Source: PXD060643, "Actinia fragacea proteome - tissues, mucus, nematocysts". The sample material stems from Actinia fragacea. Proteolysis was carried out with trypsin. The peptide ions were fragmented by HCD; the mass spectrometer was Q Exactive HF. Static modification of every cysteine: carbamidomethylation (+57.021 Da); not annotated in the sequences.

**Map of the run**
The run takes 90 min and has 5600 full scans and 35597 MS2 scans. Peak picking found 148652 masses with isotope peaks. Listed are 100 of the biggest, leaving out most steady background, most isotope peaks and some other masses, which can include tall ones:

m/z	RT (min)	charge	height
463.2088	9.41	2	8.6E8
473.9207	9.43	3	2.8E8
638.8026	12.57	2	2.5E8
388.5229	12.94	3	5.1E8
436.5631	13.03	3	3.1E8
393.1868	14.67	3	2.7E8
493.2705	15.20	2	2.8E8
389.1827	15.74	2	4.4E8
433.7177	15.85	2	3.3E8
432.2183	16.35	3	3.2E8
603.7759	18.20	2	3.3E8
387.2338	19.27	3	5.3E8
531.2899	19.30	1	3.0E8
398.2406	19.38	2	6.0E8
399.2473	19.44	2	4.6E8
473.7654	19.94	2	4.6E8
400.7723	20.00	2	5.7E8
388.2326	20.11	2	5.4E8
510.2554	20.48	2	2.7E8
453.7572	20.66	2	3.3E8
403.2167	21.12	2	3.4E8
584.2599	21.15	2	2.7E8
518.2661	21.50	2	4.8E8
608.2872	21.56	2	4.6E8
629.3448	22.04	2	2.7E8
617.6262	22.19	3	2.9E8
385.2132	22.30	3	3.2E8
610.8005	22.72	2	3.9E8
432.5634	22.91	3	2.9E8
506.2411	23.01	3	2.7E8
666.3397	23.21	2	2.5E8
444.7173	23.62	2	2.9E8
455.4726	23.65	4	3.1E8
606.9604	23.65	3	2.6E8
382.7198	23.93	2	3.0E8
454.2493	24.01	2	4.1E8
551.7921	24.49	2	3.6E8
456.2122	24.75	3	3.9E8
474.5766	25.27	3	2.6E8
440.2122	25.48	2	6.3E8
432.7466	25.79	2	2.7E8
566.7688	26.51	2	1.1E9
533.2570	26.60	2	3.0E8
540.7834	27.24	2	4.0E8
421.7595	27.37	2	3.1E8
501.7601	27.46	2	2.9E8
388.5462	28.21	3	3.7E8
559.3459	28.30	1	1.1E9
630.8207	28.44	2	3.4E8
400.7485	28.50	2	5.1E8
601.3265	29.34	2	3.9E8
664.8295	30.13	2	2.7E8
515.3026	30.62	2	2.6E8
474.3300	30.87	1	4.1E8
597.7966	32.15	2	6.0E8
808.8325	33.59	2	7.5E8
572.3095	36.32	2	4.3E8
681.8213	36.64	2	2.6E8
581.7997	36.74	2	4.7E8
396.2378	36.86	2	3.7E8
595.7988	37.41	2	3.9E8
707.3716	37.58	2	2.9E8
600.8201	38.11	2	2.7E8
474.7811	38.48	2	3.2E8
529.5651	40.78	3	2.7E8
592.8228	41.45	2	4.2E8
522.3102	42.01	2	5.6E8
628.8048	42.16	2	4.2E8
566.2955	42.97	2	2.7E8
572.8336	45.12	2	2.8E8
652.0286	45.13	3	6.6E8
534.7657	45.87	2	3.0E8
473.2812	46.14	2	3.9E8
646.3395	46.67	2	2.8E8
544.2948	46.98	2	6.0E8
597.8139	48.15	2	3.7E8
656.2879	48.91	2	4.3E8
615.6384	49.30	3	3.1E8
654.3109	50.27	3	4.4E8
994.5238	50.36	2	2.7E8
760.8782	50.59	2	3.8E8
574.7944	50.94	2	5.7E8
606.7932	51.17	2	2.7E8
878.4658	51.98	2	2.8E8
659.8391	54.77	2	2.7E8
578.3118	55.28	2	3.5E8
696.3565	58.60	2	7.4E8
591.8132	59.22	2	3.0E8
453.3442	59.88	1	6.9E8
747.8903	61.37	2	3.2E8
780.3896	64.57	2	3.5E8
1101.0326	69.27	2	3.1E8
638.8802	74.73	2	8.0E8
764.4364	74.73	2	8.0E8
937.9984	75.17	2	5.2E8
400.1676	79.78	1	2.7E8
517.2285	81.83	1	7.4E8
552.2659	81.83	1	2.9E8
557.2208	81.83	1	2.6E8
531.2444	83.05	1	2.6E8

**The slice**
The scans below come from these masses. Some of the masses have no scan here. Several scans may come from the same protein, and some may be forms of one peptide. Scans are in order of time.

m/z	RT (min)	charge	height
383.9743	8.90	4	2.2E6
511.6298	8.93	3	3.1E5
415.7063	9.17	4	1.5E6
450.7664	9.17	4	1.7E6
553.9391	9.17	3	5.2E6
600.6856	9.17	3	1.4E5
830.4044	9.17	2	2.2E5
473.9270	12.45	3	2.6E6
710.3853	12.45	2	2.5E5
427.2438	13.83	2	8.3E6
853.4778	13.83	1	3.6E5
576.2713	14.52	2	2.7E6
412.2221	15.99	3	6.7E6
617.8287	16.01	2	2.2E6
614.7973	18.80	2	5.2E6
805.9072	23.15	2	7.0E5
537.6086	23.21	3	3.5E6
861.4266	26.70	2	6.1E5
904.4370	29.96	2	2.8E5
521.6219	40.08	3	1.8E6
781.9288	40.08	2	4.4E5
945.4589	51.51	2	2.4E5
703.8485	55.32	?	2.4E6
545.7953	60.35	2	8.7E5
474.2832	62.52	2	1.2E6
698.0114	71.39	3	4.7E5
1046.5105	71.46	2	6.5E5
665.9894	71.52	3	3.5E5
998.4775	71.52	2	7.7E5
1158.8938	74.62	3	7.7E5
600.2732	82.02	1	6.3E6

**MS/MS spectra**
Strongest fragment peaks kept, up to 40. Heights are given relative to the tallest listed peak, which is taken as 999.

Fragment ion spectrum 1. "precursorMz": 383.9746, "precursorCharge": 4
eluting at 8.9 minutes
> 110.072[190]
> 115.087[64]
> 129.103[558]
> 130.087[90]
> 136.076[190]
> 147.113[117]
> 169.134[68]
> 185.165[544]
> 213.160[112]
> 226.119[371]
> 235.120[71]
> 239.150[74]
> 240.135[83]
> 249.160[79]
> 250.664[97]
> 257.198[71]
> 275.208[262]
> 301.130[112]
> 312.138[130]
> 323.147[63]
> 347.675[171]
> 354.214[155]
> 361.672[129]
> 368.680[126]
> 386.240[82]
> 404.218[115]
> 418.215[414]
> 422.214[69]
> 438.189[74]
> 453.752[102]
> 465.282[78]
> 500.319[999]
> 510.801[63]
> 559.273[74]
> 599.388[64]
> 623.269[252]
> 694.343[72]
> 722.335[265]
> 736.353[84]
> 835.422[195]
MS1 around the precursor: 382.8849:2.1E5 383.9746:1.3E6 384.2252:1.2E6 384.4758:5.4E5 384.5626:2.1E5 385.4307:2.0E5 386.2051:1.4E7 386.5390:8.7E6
Fragment ions: 147.113 (y1 +K), 275.208 (y2 +K), 500.319 (y4 +PQ), 250.664 (y4²⁺), 599.388 (y5 +V), 510.801 (y9²⁺), 213.160 (b2 +VI), 835.422 (b7), 418.215 (b7²⁺), 129.103 (y1-H2O), 130.087 (y1-NH3), 257.198 (y2-H2O), 386.240 (y3-NH3), 185.165 (a2), 226.119 (int. PQ), 301.130 (int. YH), 323.147 (int. HAN), 354.214 (int. PQK), 422.214 (int. HANV), 438.189 (int. YHH), 110.072 (Imm-H), 136.076 (Imm-Y)
Best match: VIYHHANVVPQKK
ID confidence: secure
Source protein: Hypoxia up-regulated protein 1 (LOC116287920, A0A6P8H4W9, Actinia tenebrosa)

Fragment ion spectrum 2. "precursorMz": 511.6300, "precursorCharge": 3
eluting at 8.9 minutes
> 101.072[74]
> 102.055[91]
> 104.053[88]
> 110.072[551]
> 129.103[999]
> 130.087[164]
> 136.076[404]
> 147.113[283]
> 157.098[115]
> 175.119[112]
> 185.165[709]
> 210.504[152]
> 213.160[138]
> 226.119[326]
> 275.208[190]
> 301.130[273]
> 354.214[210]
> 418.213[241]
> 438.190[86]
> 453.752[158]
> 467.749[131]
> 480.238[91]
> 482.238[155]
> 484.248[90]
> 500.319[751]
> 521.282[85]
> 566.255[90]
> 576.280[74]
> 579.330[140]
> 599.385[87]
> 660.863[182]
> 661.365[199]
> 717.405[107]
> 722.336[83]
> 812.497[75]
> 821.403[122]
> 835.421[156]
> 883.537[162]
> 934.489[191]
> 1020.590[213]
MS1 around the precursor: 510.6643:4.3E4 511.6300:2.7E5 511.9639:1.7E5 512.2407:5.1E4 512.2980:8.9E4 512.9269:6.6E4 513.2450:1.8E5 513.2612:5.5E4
The same neutral mass as scan 1, at another charge and at about the same time. Recurring here: scan 1's b2, b7, b7²⁺, y1, y2, y4 and y5.
Fragment ions: 147.113 (y1 +K), 275.208 (y2 +K), 500.319 (y4 +PQ), 599.385 (y5 +V), 812.497 (y7 +NV), 883.537 (y8 +A), 1020.590 (y9 +H), 579.330 (y10²⁺ +H), 660.863 (y11²⁺ +Y), 717.405 (y12²⁺ +I), 213.160 (b2 +VI), 835.421 (b7), 418.213 (b7²⁺), 934.489 (b8 +V), 467.749 (b8²⁺), 129.103 (y1-H2O), 130.087 (y1-NH3), 185.165 (a2), 226.119 (int. PQ), 301.130 (int. YH), 354.214 (int. PQK), 438.190 (int. YHH), 101.072 (Imm-Q), 110.072 (Imm-H), 136.076 (Imm-Y), 661.365 (y11²⁺+i)
Best match: VIYHHANVVPQKK
ID confidence: secure
Source protein: Hypoxia up-regulated protein 1 (LOC116287920, A0A6P8H4W9, Actinia tenebrosa)

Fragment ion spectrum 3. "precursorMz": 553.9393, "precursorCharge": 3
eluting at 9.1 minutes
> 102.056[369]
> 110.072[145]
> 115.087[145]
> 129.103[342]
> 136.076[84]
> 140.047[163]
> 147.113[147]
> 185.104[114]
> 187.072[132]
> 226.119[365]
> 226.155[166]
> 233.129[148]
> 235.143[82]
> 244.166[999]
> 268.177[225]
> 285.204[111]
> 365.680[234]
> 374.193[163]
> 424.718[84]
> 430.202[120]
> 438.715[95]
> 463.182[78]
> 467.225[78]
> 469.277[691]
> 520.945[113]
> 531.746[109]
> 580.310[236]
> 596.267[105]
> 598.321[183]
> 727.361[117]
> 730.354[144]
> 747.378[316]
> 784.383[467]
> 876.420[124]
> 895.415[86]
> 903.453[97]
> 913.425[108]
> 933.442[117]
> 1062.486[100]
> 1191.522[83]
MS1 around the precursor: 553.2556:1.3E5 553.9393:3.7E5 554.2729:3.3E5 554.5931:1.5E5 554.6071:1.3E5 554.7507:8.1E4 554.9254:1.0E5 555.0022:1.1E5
Fragment ions: 147.113 (y1 +K), 244.166 (y2 +P), 469.277 (y4 +PQ), 235.143 (y4²⁺), 598.321 (y5 +E), 727.361 (y6 +E), 784.383 (y7 +G), 913.425 (y8 +E), 285.204 (b2 +KR), 747.378 (b6), 374.193 (b6²⁺), 876.420 (b7 +E), 438.715 (b7²⁺), 933.442 (b8 +G), 467.225 (b8²⁺), 1062.486 (b9 +E), 531.746 (b9²⁺), 1191.522 (b10 +E), 596.267 (b10²⁺), 129.103 (y1-H2O), 226.155 (y2-H2O), 580.310 (y5-H2O), 895.415 (y8-H2O), 268.177 (b2-NH3), 730.354 (b6-NH3), 365.680 (b6-NH3²⁺), 430.202 (b7-NH3²⁺), 187.072 (int. EG), 226.119 (int. PQ), 463.182 (int. PYSD), 102.056 (Imm-E), 136.076 (Imm-Y)
Best match: KRPYSDEGEEPQPK
ID confidence: secure
Source protein: Far upstream element-binding protein 3-like isoform X1 (LOC116290080, A0A6P8H924, Actinia tenebrosa)

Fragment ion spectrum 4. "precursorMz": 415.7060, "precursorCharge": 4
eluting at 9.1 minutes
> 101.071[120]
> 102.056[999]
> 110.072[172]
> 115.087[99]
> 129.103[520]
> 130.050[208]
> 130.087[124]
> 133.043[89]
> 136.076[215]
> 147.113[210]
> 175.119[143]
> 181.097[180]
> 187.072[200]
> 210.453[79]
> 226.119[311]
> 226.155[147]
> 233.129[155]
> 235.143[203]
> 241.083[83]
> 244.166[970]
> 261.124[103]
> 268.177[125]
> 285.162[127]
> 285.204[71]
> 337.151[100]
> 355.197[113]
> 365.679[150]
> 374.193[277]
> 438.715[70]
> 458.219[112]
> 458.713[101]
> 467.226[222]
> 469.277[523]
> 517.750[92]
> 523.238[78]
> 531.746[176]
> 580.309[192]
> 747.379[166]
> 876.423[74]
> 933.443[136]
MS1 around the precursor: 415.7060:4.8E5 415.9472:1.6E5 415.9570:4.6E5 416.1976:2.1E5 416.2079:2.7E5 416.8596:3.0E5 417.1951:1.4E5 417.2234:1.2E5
The same neutral mass as scan 3, at another charge and at about the same time. The peaks in common include scan 3's b7²⁺, b8, b8²⁺, b9²⁺, y1, y2, y4 and y4²⁺.
Fragment ions: 147.113 (y1 +K), 244.166 (y2 +P), 469.277 (y4 +PQ), 235.143 (y4²⁺), 285.204 (b2 +KR), 747.379 (b6), 374.193 (b6²⁺), 876.423 (b7 +E), 438.715 (b7²⁺), 933.443 (b8 +G), 467.226 (b8²⁺), 531.746 (b9²⁺ +E), 129.103 (y1-H2O), 130.087 (y1-NH3), 226.155 (y2-H2O), 355.197 (y3-NH3), 580.309 (y5-H2O), 268.177 (b2-NH3), 365.679 (b6-NH3²⁺), 458.219 (b8-H2O²⁺), 458.713 (b8-NH3²⁺), 523.238 (b9-NH3²⁺), 187.072 (int. EG), 226.119 (int. PQ), 233.129 (int. PY-CO), 261.124 (int. PY), 101.071 (Imm-Q), 102.056 (Imm-E), 136.076 (Imm-Y)
Best match: KRPYSDEGEEPQPK
ID confidence: secure
Source protein: Far upstream element-binding protein 3-like isoform X1 (LOC116290080, A0A6P8H924, Actinia tenebrosa)

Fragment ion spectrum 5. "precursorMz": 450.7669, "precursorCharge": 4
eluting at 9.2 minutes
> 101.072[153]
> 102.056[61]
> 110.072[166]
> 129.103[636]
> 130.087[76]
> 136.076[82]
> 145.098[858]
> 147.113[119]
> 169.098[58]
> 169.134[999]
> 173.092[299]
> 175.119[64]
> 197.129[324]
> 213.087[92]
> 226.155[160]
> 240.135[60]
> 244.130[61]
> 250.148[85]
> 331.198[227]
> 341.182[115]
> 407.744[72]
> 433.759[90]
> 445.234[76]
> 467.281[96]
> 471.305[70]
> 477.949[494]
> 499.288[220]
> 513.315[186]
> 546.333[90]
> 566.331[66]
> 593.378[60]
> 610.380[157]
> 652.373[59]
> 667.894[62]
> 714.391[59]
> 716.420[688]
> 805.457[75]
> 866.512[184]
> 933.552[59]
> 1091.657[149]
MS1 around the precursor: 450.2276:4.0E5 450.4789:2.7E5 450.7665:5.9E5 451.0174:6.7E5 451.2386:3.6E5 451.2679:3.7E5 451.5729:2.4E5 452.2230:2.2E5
Fragment ions: 147.113 (y1 +K), 331.198 (y3 +PS), 499.288 (y5 +PA), 250.148 (y5²⁺), 866.512 (y9), 433.759 (y9²⁺), 1091.657 (y11 +PK), 546.333 (y11²⁺), 610.380 (y12²⁺ +K), 667.894 (y13²⁺ +D), 716.420 (y14²⁺ +P), 477.949 (y14³⁺), 407.744 (y16⁴⁺ +PV), 173.092 (b2 +TA), 129.103 (y1-H2O), 130.087 (y1-NH3), 145.098 (a2), 169.098 (int. AP), 169.134 (int. PV-CO), 197.129 (int. PV), 213.087 (int. PD), 226.155 (int. KP), 240.135 (int. PAA), 244.130 (int. DK), 341.182 (int. PDK), 566.331 (int. PDKPK), 593.378 (int. PKPAAK)
Best match: TAPVPDKPKPAAKPAPSK
ID confidence: secure
Source protein: Adenylyl cyclase-associated protein (LOC116292297, A0A6P8HGA7, Actinia tenebrosa)

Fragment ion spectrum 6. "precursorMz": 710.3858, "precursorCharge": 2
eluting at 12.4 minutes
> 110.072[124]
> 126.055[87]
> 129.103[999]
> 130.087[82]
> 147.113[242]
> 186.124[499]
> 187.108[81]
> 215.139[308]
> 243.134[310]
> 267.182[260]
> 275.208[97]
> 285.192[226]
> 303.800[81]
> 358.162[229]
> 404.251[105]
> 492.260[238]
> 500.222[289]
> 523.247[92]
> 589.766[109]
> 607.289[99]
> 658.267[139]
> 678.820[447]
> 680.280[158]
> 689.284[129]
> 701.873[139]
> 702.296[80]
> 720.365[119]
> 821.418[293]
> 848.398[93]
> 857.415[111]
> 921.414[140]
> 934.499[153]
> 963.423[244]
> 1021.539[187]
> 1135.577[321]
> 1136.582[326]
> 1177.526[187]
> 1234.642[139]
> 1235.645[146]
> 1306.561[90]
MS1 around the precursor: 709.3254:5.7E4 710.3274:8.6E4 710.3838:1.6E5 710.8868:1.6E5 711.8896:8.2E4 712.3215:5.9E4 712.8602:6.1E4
Fragment ions: 147.113 (y1 +K), 275.208 (y2 +K), 492.260 (y4 +GC), 607.289 (y5 +D), 720.365 (y6 +L), 821.418 (y7 +T), 934.499 (y8 +I), 1021.539 (y9 +S), 1135.577 (y10 +N), 1234.642 (y11 +V), 186.124 (b2 +GK), 285.192 (b3 +V), 129.103 (y1-H2O), 130.087 (y1-NH3), 267.182 (b3-H2O), 701.873 (prec-NH3²⁺), 1136.582 (y10+i), 1235.645 (y11+i)
Best match: GKVNSITLDGCKK
ID confidence: secure
Source protein: Adenylyl cyclase-associated protein (LOC116292297, A0A6P8HGA7, Actinia tenebrosa)

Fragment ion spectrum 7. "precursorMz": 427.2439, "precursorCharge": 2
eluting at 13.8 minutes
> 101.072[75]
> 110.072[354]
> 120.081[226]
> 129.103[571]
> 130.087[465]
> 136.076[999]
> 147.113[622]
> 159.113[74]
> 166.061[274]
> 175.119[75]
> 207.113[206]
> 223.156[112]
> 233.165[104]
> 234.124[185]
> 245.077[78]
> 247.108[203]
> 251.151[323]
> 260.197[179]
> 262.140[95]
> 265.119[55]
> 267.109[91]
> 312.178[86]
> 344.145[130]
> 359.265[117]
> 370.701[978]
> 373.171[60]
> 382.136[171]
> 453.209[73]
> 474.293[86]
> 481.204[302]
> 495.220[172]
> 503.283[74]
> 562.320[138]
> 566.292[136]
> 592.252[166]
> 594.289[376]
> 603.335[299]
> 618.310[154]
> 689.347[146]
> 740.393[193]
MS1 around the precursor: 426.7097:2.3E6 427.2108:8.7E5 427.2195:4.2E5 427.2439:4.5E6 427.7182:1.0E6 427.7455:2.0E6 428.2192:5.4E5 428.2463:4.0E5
Fragment ions: 147.113 (y1 +K), 260.197 (y2 +L), 359.265 (y3 +V), 474.293 (y4 +D), 603.335 (y5 +E), 740.393 (y6 +H), 370.701 (y6²⁺), 251.151 (b2 +IH), 495.220 (b4 +ED), 594.289 (b5 +V), 129.103 (y1-H2O), 130.087 (y1-NH3), 223.156 (a2), 566.292 (a5), 245.077 (int. ED), 267.109 (int. HE), 344.145 (int. EDV), 382.136 (int. HED), 481.204 (int. HEDV), 110.072 (Imm-H)
Best match: IHEDVLK
ID confidence: secure
Source protein: Myosin regulatory light chain 12B-like (LOC116293213, A0A6P8HJB2, Actinia tenebrosa)

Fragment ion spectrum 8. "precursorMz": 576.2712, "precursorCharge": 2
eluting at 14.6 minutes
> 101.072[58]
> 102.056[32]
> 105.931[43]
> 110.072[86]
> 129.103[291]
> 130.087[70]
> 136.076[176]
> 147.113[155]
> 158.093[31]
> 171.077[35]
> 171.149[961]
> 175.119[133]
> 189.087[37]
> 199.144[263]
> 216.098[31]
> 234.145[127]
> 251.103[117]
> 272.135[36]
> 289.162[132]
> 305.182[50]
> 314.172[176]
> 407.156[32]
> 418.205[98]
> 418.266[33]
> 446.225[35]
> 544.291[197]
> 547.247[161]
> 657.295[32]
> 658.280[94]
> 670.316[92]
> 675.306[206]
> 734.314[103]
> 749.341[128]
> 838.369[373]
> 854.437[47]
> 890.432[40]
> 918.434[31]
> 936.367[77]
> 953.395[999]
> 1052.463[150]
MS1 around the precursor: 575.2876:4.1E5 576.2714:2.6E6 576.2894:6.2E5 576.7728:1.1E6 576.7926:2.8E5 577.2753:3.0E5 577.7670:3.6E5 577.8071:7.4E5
Fragment ions: 175.119 (y1 +R), 289.162 (y2 +N), 418.205 (y3 +E), 547.247 (y4 +E), 675.306 (y5 +Q), 838.369 (y6 +Y), 953.395 (y7 +D), 1052.463 (y8 +V), 199.144 (b2 +VV), 314.172 (b3 +D), 158.093 (y1-NH3), 272.135 (y2-NH3), 657.295 (y5-H2O), 658.280 (y5-NH3), 936.367 (y7-NH3), 171.149 (a2), 407.156 (int. DYQ), 101.072 (Imm-Q), 102.056 (Imm-E), 136.076 (Imm-Y)
Best match: VVDYQEENR
ID confidence: secure
Source protein: Adenylyl cyclase-associated protein (LOC116292297, A0A6P8HGA7, Actinia tenebrosa)

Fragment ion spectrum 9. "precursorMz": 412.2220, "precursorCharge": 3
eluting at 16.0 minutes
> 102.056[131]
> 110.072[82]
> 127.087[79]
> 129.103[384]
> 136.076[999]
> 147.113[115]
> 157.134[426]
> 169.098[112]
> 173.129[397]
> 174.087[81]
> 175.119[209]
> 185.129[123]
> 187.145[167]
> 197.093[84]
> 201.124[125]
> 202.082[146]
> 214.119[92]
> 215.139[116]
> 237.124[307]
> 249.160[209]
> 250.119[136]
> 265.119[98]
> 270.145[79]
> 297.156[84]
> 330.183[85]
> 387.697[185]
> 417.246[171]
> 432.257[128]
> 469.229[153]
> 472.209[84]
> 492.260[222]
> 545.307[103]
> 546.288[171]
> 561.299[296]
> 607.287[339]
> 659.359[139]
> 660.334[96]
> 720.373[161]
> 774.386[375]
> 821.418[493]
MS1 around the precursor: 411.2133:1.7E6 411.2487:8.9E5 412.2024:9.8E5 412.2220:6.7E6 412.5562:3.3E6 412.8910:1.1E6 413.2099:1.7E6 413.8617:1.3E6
Against scan 6, this peptide measures about 185.11 Da lighter. Recurring here: that scan's y1, y4, y5, y6 and y7.
Fragment ions: 147.113 (y1 +K), 492.260 (y4 +GCK), 607.287 (y5 +D), 720.373 (y6 +L), 821.418 (y7 +T), 214.119 (b2 +VN), 129.103 (y1-H2O), 197.093 (b2-NH3)
Best match: VNSITLDGCKK
ID confidence: secure
Source protein: Adenylyl cyclase-associated protein (LOC116292297, A0A6P8HGA7, Actinia tenebrosa)

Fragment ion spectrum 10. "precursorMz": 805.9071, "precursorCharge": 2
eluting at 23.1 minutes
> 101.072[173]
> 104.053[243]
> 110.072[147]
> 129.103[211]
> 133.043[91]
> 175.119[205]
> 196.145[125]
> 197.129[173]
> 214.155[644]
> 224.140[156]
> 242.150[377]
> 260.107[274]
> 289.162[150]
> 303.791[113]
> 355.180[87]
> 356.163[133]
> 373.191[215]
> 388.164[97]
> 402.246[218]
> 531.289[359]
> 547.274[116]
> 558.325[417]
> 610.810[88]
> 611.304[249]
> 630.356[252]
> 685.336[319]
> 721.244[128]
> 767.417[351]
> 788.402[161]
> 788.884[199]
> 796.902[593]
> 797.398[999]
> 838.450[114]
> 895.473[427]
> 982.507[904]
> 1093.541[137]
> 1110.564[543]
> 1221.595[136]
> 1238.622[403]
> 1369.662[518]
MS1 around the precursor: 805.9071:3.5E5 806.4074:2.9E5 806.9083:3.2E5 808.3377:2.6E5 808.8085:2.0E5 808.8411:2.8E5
Fragment ions: 175.119 (y1 +R), 289.162 (y2 +N), 402.246 (y3 +L), 531.289 (y4 +E), 630.356 (y5 +V), 767.417 (y6 +H), 838.450 (y7 +A), 895.473 (y8 +G), 982.507 (y9 +S), 1110.564 (y10 +Q), 1238.622 (y11 +Q), 1369.662 (y12 +M), 685.336 (y12²⁺), 242.150 (b2 +QI), 373.191 (b3 +M), 1093.541 (y10-NH3), 547.274 (y10-NH3²⁺), 1221.595 (y11-NH3), 610.810 (y11-H2O²⁺), 224.140 (b2-H2O), 355.180 (b3-H2O), 356.163 (b3-NH3), 101.072 (a1), 214.155 (a2), 796.902 (prec-H2O²⁺), 797.398 (prec-NH3²⁺), 260.107 (int. MQ), 388.164 (int. MQQ), 104.053 (Imm-M), 110.072 (Imm-H)
Best match: QIMQQSGAHVELNR
ID confidence: secure
Source protein: Far upstream element-binding protein 3-like isoform X1 (LOC116290080, A0A6P8H924, Actinia tenebrosa)

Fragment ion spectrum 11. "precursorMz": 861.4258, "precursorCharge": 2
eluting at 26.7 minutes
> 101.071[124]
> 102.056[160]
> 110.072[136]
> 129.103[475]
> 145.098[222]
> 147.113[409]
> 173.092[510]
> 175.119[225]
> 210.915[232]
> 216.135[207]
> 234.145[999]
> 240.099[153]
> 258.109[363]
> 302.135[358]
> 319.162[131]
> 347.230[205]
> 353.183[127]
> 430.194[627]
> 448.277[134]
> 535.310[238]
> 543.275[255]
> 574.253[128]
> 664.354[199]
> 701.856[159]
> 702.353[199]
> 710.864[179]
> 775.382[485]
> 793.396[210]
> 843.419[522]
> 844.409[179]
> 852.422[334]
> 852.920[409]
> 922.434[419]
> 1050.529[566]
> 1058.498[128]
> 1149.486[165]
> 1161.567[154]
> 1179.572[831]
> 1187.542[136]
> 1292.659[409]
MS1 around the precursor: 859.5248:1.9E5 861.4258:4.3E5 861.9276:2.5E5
Fragment ions: no assignments
Best match: no reliable match

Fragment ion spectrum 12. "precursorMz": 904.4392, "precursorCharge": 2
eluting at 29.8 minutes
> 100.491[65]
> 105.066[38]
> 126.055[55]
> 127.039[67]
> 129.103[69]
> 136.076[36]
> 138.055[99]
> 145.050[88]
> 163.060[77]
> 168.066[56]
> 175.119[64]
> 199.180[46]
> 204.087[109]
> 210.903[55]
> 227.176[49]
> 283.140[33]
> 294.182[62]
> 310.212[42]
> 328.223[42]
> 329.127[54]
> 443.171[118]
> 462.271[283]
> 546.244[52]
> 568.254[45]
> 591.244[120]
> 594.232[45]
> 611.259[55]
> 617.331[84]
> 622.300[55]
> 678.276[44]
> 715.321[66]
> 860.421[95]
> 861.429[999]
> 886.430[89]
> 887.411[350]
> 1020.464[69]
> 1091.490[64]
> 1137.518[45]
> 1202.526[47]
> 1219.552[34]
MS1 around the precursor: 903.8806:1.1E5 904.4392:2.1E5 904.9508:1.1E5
Fragment ions: no assignments
Best match: no confident match

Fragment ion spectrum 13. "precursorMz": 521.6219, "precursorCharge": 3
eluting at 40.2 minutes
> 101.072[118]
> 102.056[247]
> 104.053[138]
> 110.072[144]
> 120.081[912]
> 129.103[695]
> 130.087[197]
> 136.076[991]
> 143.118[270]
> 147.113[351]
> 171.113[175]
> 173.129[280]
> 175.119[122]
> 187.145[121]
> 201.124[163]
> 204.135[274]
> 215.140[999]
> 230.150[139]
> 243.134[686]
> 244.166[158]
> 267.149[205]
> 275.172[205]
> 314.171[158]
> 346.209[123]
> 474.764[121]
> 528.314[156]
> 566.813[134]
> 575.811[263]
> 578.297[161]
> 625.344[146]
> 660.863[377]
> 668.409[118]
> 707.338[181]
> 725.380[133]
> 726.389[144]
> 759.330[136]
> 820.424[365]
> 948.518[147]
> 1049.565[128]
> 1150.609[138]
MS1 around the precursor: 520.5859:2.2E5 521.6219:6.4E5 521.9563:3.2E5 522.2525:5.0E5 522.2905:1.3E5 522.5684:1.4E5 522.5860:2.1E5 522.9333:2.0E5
Fragment ions: 147.113 (y1 +K), 204.135 (y2 +G), 275.172 (y3 +A), 346.209 (y4 +A), 578.297 (y6 +TM), 707.338 (y7 +E), 820.424 (y8 +L), 948.518 (y9 +K), 474.764 (y9²⁺), 1049.565 (y10 +T), 1150.609 (y11 +T), 575.811 (y11²⁺), 625.344 (y12²⁺ +V), 660.863 (y13²⁺ +A), 725.380 (y14²⁺ +E), 243.134 (b2 +LE), 314.171 (b3 +A), 129.103 (y1-H2O), 130.087 (y1-NH3), 215.140 (a2), 143.118 (int. AV-CO), 171.113 (int. AV), 173.129 (int. VT-CO), 201.124 (int. VT), 230.150 (int. TK), 102.056 (Imm-E), 104.053 (Imm-M)
Best match: LEAVTTKLETMAAGK
ID confidence: secure
Source protein: Adenylyl cyclase-associated protein (LOC116292297, A0A6P8HGA7, Actinia tenebrosa)

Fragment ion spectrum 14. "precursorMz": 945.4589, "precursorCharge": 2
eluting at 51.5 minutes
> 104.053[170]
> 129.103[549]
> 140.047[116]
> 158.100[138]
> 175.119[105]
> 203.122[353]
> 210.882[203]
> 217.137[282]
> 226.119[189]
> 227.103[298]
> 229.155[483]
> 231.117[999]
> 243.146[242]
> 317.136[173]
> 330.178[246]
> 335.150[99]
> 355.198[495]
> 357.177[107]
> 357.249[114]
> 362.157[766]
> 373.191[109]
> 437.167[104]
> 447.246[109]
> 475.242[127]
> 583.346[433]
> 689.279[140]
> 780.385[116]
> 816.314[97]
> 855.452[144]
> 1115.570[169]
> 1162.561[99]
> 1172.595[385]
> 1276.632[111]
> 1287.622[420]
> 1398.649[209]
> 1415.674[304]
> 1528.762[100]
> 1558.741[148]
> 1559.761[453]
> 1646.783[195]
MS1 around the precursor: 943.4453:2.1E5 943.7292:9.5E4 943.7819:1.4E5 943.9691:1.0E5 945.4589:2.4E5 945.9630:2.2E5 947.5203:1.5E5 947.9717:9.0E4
Fragment ions: 229.155 (y2 +PL), 357.249 (y3 +K), 583.346 (y5 +PE), 855.452 (y8 +SNA), 1115.570 (y10 +PY), 1172.595 (y11 +G), 1287.622 (y12 +D), 1415.674 (y13 +Q), 1528.762 (y14 +I), 231.117 (b2 +MV), 362.157 (b3 +M), 475.242 (b4 +I), 1398.649 (y13-NH3), 203.122 (a2), 447.246 (a4), 227.103 (int. PE), 355.198 (int. PEK), 357.177 (int. IQD), 373.191 (int. MIQ), 104.053 (Imm-M)
Best match: MVMIQDGPYSNAPEKPL
ID confidence: secure
Source protein: Far upstream element-binding protein 3-like isoform X1 (LOC116290080, A0A6P8H924, Actinia tenebrosa)

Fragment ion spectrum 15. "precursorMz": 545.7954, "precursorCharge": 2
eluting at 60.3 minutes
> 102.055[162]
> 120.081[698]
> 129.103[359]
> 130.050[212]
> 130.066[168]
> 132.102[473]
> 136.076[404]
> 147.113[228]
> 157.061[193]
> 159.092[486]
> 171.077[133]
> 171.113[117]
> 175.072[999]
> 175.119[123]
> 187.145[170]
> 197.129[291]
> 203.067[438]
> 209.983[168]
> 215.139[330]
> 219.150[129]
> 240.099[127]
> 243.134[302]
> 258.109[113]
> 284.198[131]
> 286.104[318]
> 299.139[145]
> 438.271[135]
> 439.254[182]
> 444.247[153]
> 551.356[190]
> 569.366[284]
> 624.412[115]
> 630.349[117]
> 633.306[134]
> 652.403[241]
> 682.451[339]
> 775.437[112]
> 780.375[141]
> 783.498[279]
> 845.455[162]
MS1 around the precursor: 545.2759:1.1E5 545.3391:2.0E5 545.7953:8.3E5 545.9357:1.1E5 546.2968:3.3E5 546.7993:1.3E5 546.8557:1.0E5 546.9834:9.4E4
Fragment ions: no assignments
Best match: unknown

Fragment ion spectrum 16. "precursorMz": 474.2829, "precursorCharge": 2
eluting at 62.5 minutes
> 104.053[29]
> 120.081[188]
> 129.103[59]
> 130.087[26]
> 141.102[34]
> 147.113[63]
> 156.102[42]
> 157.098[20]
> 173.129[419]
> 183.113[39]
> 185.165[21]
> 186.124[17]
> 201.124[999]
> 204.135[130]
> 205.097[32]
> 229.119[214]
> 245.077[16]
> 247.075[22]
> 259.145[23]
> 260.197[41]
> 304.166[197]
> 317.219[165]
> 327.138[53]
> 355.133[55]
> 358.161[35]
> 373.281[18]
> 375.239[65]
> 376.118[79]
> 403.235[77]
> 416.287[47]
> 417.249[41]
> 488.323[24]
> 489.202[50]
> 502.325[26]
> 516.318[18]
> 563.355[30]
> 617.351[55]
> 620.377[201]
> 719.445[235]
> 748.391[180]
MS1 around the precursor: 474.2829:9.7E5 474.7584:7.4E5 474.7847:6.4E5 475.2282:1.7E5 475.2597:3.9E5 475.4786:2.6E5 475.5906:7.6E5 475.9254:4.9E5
Fragment ions: 147.113 (y1 +K), 204.135 (y2 +G), 317.219 (y3 +I), 416.287 (y4 +V), 563.355 (y5 +F), 620.377 (y6 +G), 719.445 (y7 +V), 229.119 (b2 +DI), 129.103 (y1-H2O), 130.087 (y1-NH3), 186.124 (y2-H2O), 201.124 (a2), 157.098 (int. VG), 205.097 (int. GF), 304.166 (int. VGF), 403.235 (int. VGFV), 417.249 (int. IVGF), 120.081 (Imm-F)
Best match: DIVGFVIGK
ID confidence: secure
Source protein: Far upstream element-binding protein 3-like isoform X1 (LOC116290080, A0A6P8H924, Actinia tenebrosa)

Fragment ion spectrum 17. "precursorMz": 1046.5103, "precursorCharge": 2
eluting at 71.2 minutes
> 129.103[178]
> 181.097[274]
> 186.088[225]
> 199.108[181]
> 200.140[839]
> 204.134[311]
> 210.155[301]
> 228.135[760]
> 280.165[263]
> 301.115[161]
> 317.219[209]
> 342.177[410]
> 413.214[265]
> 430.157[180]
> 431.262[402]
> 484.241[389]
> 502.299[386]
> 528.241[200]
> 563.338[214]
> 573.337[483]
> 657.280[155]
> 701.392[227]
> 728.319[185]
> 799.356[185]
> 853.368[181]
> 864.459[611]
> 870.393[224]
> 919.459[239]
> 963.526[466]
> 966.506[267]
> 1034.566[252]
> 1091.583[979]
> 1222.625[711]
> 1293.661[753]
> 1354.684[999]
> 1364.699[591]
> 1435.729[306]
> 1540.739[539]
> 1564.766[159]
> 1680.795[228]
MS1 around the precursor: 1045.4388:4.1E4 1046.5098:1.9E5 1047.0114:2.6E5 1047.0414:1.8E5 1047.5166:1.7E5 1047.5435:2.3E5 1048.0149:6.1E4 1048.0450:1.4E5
Fragment ions: 204.134 (y2 +GK), 317.219 (y3 +L), 431.262 (y4 +N), 502.299 (y5 +A), 573.337 (y6 +A), 701.392 (y7 +Q), 864.459 (y8 +Y), 963.526 (y9 +V), 1034.566 (y10 +A), 1091.583 (y11 +G), 1222.625 (y12 +M), 1293.661 (y13 +A), 1364.699 (y14 +A), 1435.729 (y15 +A), 1564.766 (y16 +E), 228.135 (b2 +NI), 342.177 (b3 +N), 413.214 (b4 +A), 528.241 (b5 +D), 657.280 (b6 +E), 728.319 (b7 +A), 799.356 (b8 +A), 870.393 (b9 +A), 129.103 (y1-H2O), 853.368 (b9-NH3), 200.140 (a2), 186.088 (int. NA), 301.115 (int. NAD), 430.157 (int. NADE)
Best match: NINADEAAAMGAVYQAANLGK
ID confidence: secure
Source protein: Hypoxia up-regulated protein 1 (LOC116287920, A0A6P8H4W9, Actinia tenebrosa)

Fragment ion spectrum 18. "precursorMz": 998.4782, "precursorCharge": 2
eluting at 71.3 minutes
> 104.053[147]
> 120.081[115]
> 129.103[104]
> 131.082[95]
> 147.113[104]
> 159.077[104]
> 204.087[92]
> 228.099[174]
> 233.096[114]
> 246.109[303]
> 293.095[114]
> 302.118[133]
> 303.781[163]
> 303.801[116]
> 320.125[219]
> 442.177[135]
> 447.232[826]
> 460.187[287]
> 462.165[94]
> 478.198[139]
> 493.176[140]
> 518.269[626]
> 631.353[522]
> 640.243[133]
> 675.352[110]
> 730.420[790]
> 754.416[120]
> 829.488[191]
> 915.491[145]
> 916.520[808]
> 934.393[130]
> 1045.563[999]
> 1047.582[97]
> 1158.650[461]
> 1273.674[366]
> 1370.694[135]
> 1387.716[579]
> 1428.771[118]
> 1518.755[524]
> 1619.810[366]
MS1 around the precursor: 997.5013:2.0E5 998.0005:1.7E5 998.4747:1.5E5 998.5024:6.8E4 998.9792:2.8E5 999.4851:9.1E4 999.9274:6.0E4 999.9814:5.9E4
Fragment ions: 447.232 (y5), 518.269 (y6 +A), 631.353 (y7 +L), 730.420 (y8 +V), 829.488 (y9 +V), 916.520 (y10 +S), 1045.563 (y11 +E), 1158.650 (y12 +I), 1273.674 (y13 +D), 1387.716 (y14 +N), 1518.755 (y15 +M), 1619.810 (y16 +T), 159.077 (b2 +SA), 246.109 (b3 +S), 478.198 (b5 +MT), 1370.694 (y14-NH3), 228.099 (b3-H2O), 460.187 (b5-H2O), 131.082 (a2), 233.096 (int. MT), 302.118 (int. SMT-H2O), 320.125 (int. SMT), 462.165 (int. TMND), 104.053 (Imm-M)
Best match: SASMTMNDIESVVLAGGGTR
ID confidence: secure
Source protein: Hypoxia up-regulated protein 1 (LOC116287920, A0A6P8H4W9, Actinia tenebrosa)

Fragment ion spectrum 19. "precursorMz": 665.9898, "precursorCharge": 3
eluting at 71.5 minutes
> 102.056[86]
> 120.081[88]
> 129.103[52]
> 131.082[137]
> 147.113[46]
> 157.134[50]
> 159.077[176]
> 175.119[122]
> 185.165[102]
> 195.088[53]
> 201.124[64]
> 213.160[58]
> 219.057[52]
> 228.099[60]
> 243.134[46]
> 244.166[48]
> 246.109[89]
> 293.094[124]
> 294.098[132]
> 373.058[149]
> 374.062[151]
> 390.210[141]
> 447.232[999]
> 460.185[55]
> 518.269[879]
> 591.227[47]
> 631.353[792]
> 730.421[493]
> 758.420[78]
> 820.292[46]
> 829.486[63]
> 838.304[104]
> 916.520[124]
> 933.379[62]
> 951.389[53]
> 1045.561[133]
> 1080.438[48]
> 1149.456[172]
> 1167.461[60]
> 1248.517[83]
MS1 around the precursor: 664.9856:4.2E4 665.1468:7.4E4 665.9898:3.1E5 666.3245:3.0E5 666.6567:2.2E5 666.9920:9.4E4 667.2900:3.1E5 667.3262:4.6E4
Same neutral mass as scan 18, in a different charge state and at about the same time. Shared peaks include scan 18's b3, y5, y6, y7, y8, y9, y10 and y11.
Fragment ions: 175.119 (y1 +R), 390.210 (y4 +GGT), 447.232 (y5 +G), 518.269 (y6 +A), 631.353 (y7 +L), 730.421 (y8 +V), 829.486 (y9 +V), 916.520 (y10 +S), 1045.561 (y11 +E), 159.077 (b2 +SA), 246.109 (b3 +S), 838.304 (b8), 951.389 (b9 +I), 1080.438 (b10 +E), 1167.461 (b11 +S), 228.099 (b3-H2O), 460.185 (b5-H2O), 591.227 (b6-H2O), 820.292 (b8-H2O), 933.379 (b9-H2O), 1149.456 (b11-H2O), 1248.517 (b12-H2O), 131.082 (a2), 185.165 (int. VL-CO), 213.160 (int. VL), 243.134 (int. IE), 102.056 (Imm-E)
Best match: SASMTMNDIESVVLAGGGTR
ID confidence: secure
Source protein: Hypoxia up-regulated protein 1 (LOC116287920, A0A6P8H4W9, Actinia tenebrosa)

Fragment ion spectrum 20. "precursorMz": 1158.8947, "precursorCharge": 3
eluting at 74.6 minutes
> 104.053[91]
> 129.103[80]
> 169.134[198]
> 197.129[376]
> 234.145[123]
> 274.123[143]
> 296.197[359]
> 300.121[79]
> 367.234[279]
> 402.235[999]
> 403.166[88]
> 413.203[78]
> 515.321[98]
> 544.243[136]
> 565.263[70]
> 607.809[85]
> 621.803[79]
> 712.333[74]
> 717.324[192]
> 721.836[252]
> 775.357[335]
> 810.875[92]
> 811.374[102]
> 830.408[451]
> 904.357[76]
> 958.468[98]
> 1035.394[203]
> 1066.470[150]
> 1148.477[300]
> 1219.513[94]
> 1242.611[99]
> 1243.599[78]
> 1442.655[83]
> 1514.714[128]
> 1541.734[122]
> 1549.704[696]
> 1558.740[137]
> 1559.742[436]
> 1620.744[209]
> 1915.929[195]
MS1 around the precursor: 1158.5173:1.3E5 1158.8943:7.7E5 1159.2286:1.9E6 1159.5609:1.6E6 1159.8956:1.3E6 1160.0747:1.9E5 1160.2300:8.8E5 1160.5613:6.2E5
Fragment ions: 234.145 (y2 +SK), 402.235 (y4 +PA), 515.321 (y5 +I), 1066.470 (y9), 1549.704 (y14), 775.357 (y14²⁺), 1620.744 (y15 +A), 810.875 (y15²⁺), 1915.929 (y18 +PVV), 958.468 (y18²⁺), 274.123 (b2 +IC), 403.166 (b3 +E), 717.324 (b6 +EGK), 830.408 (b7 +I), 565.263 (b10²⁺ +PDS), 1242.611 (b11 +L), 621.803 (b11²⁺), 1559.742 (b14 +MSV), 129.103 (y1-H2O), 1442.655 (b13-H2O), 721.836 (b13-H2O²⁺), 1541.734 (b14-H2O), 169.134 (int. VP-CO), 197.129 (int. VP), 296.197 (int. VPV), 300.121 (int. PDS), 367.234 (int. PVVA), 413.203 (int. IPDS), 544.243 (int. PDSLM), 104.053 (Imm-M), 811.374 (y15²⁺+i)
Best match: ICEEGKIPDSLMSVPVVAPGETVCEMMIPASK
ID confidence: probable
Source protein: Far upstream element-binding protein 3-like isoform X1 (LOC116290080, A0A6P8H924, Actinia tenebrosa)

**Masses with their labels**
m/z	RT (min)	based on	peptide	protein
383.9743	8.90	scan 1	VIYHHANVVPQKK	Hypoxia up-regulated protein 1 (A0A6P8H4W9)
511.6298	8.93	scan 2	VIYHHANVVPQKK	Hypoxia up-regulated protein 1 (A0A6P8H4W9)
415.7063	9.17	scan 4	KRPYSDEGEEPQPK	Far upstream element-binding protein 3-like isoform X1 (A0A6P8H924)
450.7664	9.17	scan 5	TAPVPDKPKPAAKPAPSK	Adenylyl cyclase-associated protein (A0A6P8HGA7)
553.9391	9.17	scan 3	KRPYSDEGEEPQPK	Far upstream element-binding protein 3-like isoform X1 (A0A6P8H924)
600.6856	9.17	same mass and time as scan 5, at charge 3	TAPVPDKPKPAAKPAPSK	Adenylyl cyclase-associated protein (A0A6P8HGA7)
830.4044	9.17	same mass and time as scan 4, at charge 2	KRPYSDEGEEPQPK	Far upstream element-binding protein 3-like isoform X1 (A0A6P8H924)
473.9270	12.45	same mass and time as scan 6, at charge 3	GKVNSITLDGCKK	Adenylyl cyclase-associated protein (A0A6P8HGA7)
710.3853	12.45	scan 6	GKVNSITLDGCKK	Adenylyl cyclase-associated protein (A0A6P8HGA7)
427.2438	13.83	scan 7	IHEDVLK	Myosin regulatory light chain 12B-like (A0A6P8HJB2)
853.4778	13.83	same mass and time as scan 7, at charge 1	IHEDVLK	Myosin regulatory light chain 12B-like (A0A6P8HJB2)
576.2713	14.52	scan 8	VVDYQEENR	Adenylyl cyclase-associated protein (A0A6P8HGA7)
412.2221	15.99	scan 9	VNSITLDGCKK	Adenylyl cyclase-associated protein (A0A6P8HGA7)
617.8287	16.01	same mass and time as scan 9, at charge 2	VNSITLDGCKK	Adenylyl cyclase-associated protein (A0A6P8HGA7)
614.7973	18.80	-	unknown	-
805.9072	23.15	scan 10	QIMQQSGAHVELNR	Far upstream element-binding protein 3-like isoform X1 (A0A6P8H924)
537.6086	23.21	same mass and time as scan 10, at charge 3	QIMQQSGAHVELNR	Far upstream element-binding protein 3-like isoform X1 (A0A6P8H924)
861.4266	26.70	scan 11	unknown	-
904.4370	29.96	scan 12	unknown	-
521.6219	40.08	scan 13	LEAVTTKLETMAAGK	Adenylyl cyclase-associated protein (A0A6P8HGA7)
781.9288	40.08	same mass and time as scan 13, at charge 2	LEAVTTKLETMAAGK	Adenylyl cyclase-associated protein (A0A6P8HGA7)
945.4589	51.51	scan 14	MVMIQDGPYSNAPEKPL	Far upstream element-binding protein 3-like isoform X1 (A0A6P8H924)
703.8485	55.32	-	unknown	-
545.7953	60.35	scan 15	unknown	-
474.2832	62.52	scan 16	DIVGFVIGK	Far upstream element-binding protein 3-like isoform X1 (A0A6P8H924)
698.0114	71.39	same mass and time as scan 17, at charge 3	NINADEAAAMGAVYQAANLGK	Hypoxia up-regulated protein 1 (A0A6P8H4W9)
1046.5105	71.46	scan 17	NINADEAAAMGAVYQAANLGK	Hypoxia up-regulated protein 1 (A0A6P8H4W9)
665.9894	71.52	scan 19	SASMTMNDIESVVLAGGGTR	Hypoxia up-regulated protein 1 (A0A6P8H4W9)
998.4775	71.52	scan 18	SASMTMNDIESVVLAGGGTR	Hypoxia up-regulated protein 1 (A0A6P8H4W9)
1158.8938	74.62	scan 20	ICEEGKIPDSLMSVPVVAPGETVCEMMIPASK	Far upstream element-binding protein 3-like isoform X1 (A0A6P8H924)
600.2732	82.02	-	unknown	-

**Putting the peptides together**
- Scans 1, 2, 17, 18 and 19: 3 peptides of Hypoxia up-regulated protein 1 (LOC116287920, A0A6P8H4W9, Actinia tenebrosa). These scans cover residues 169-188, 208-228 and 268-280 of its 850 residues.
- Scans 3, 4, 10, 14, 16 and 20: 5 peptides of Far upstream element-binding protein 3-like isoform X1 (LOC116290080, A0A6P8H924, Actinia tenebrosa). These scans cover residues 62-75, 182-213, 236-252, 311-319 and 417-430 of its 663 residues.
- Scans 5, 6, 8, 9 and 13: 5 peptides of Adenylyl cyclase-associated protein (LOC116292297, A0A6P8HGA7, Actinia tenebrosa). These scans cover residues 12-26, 280-297, 318-326 and 352-364 of its 461 residues.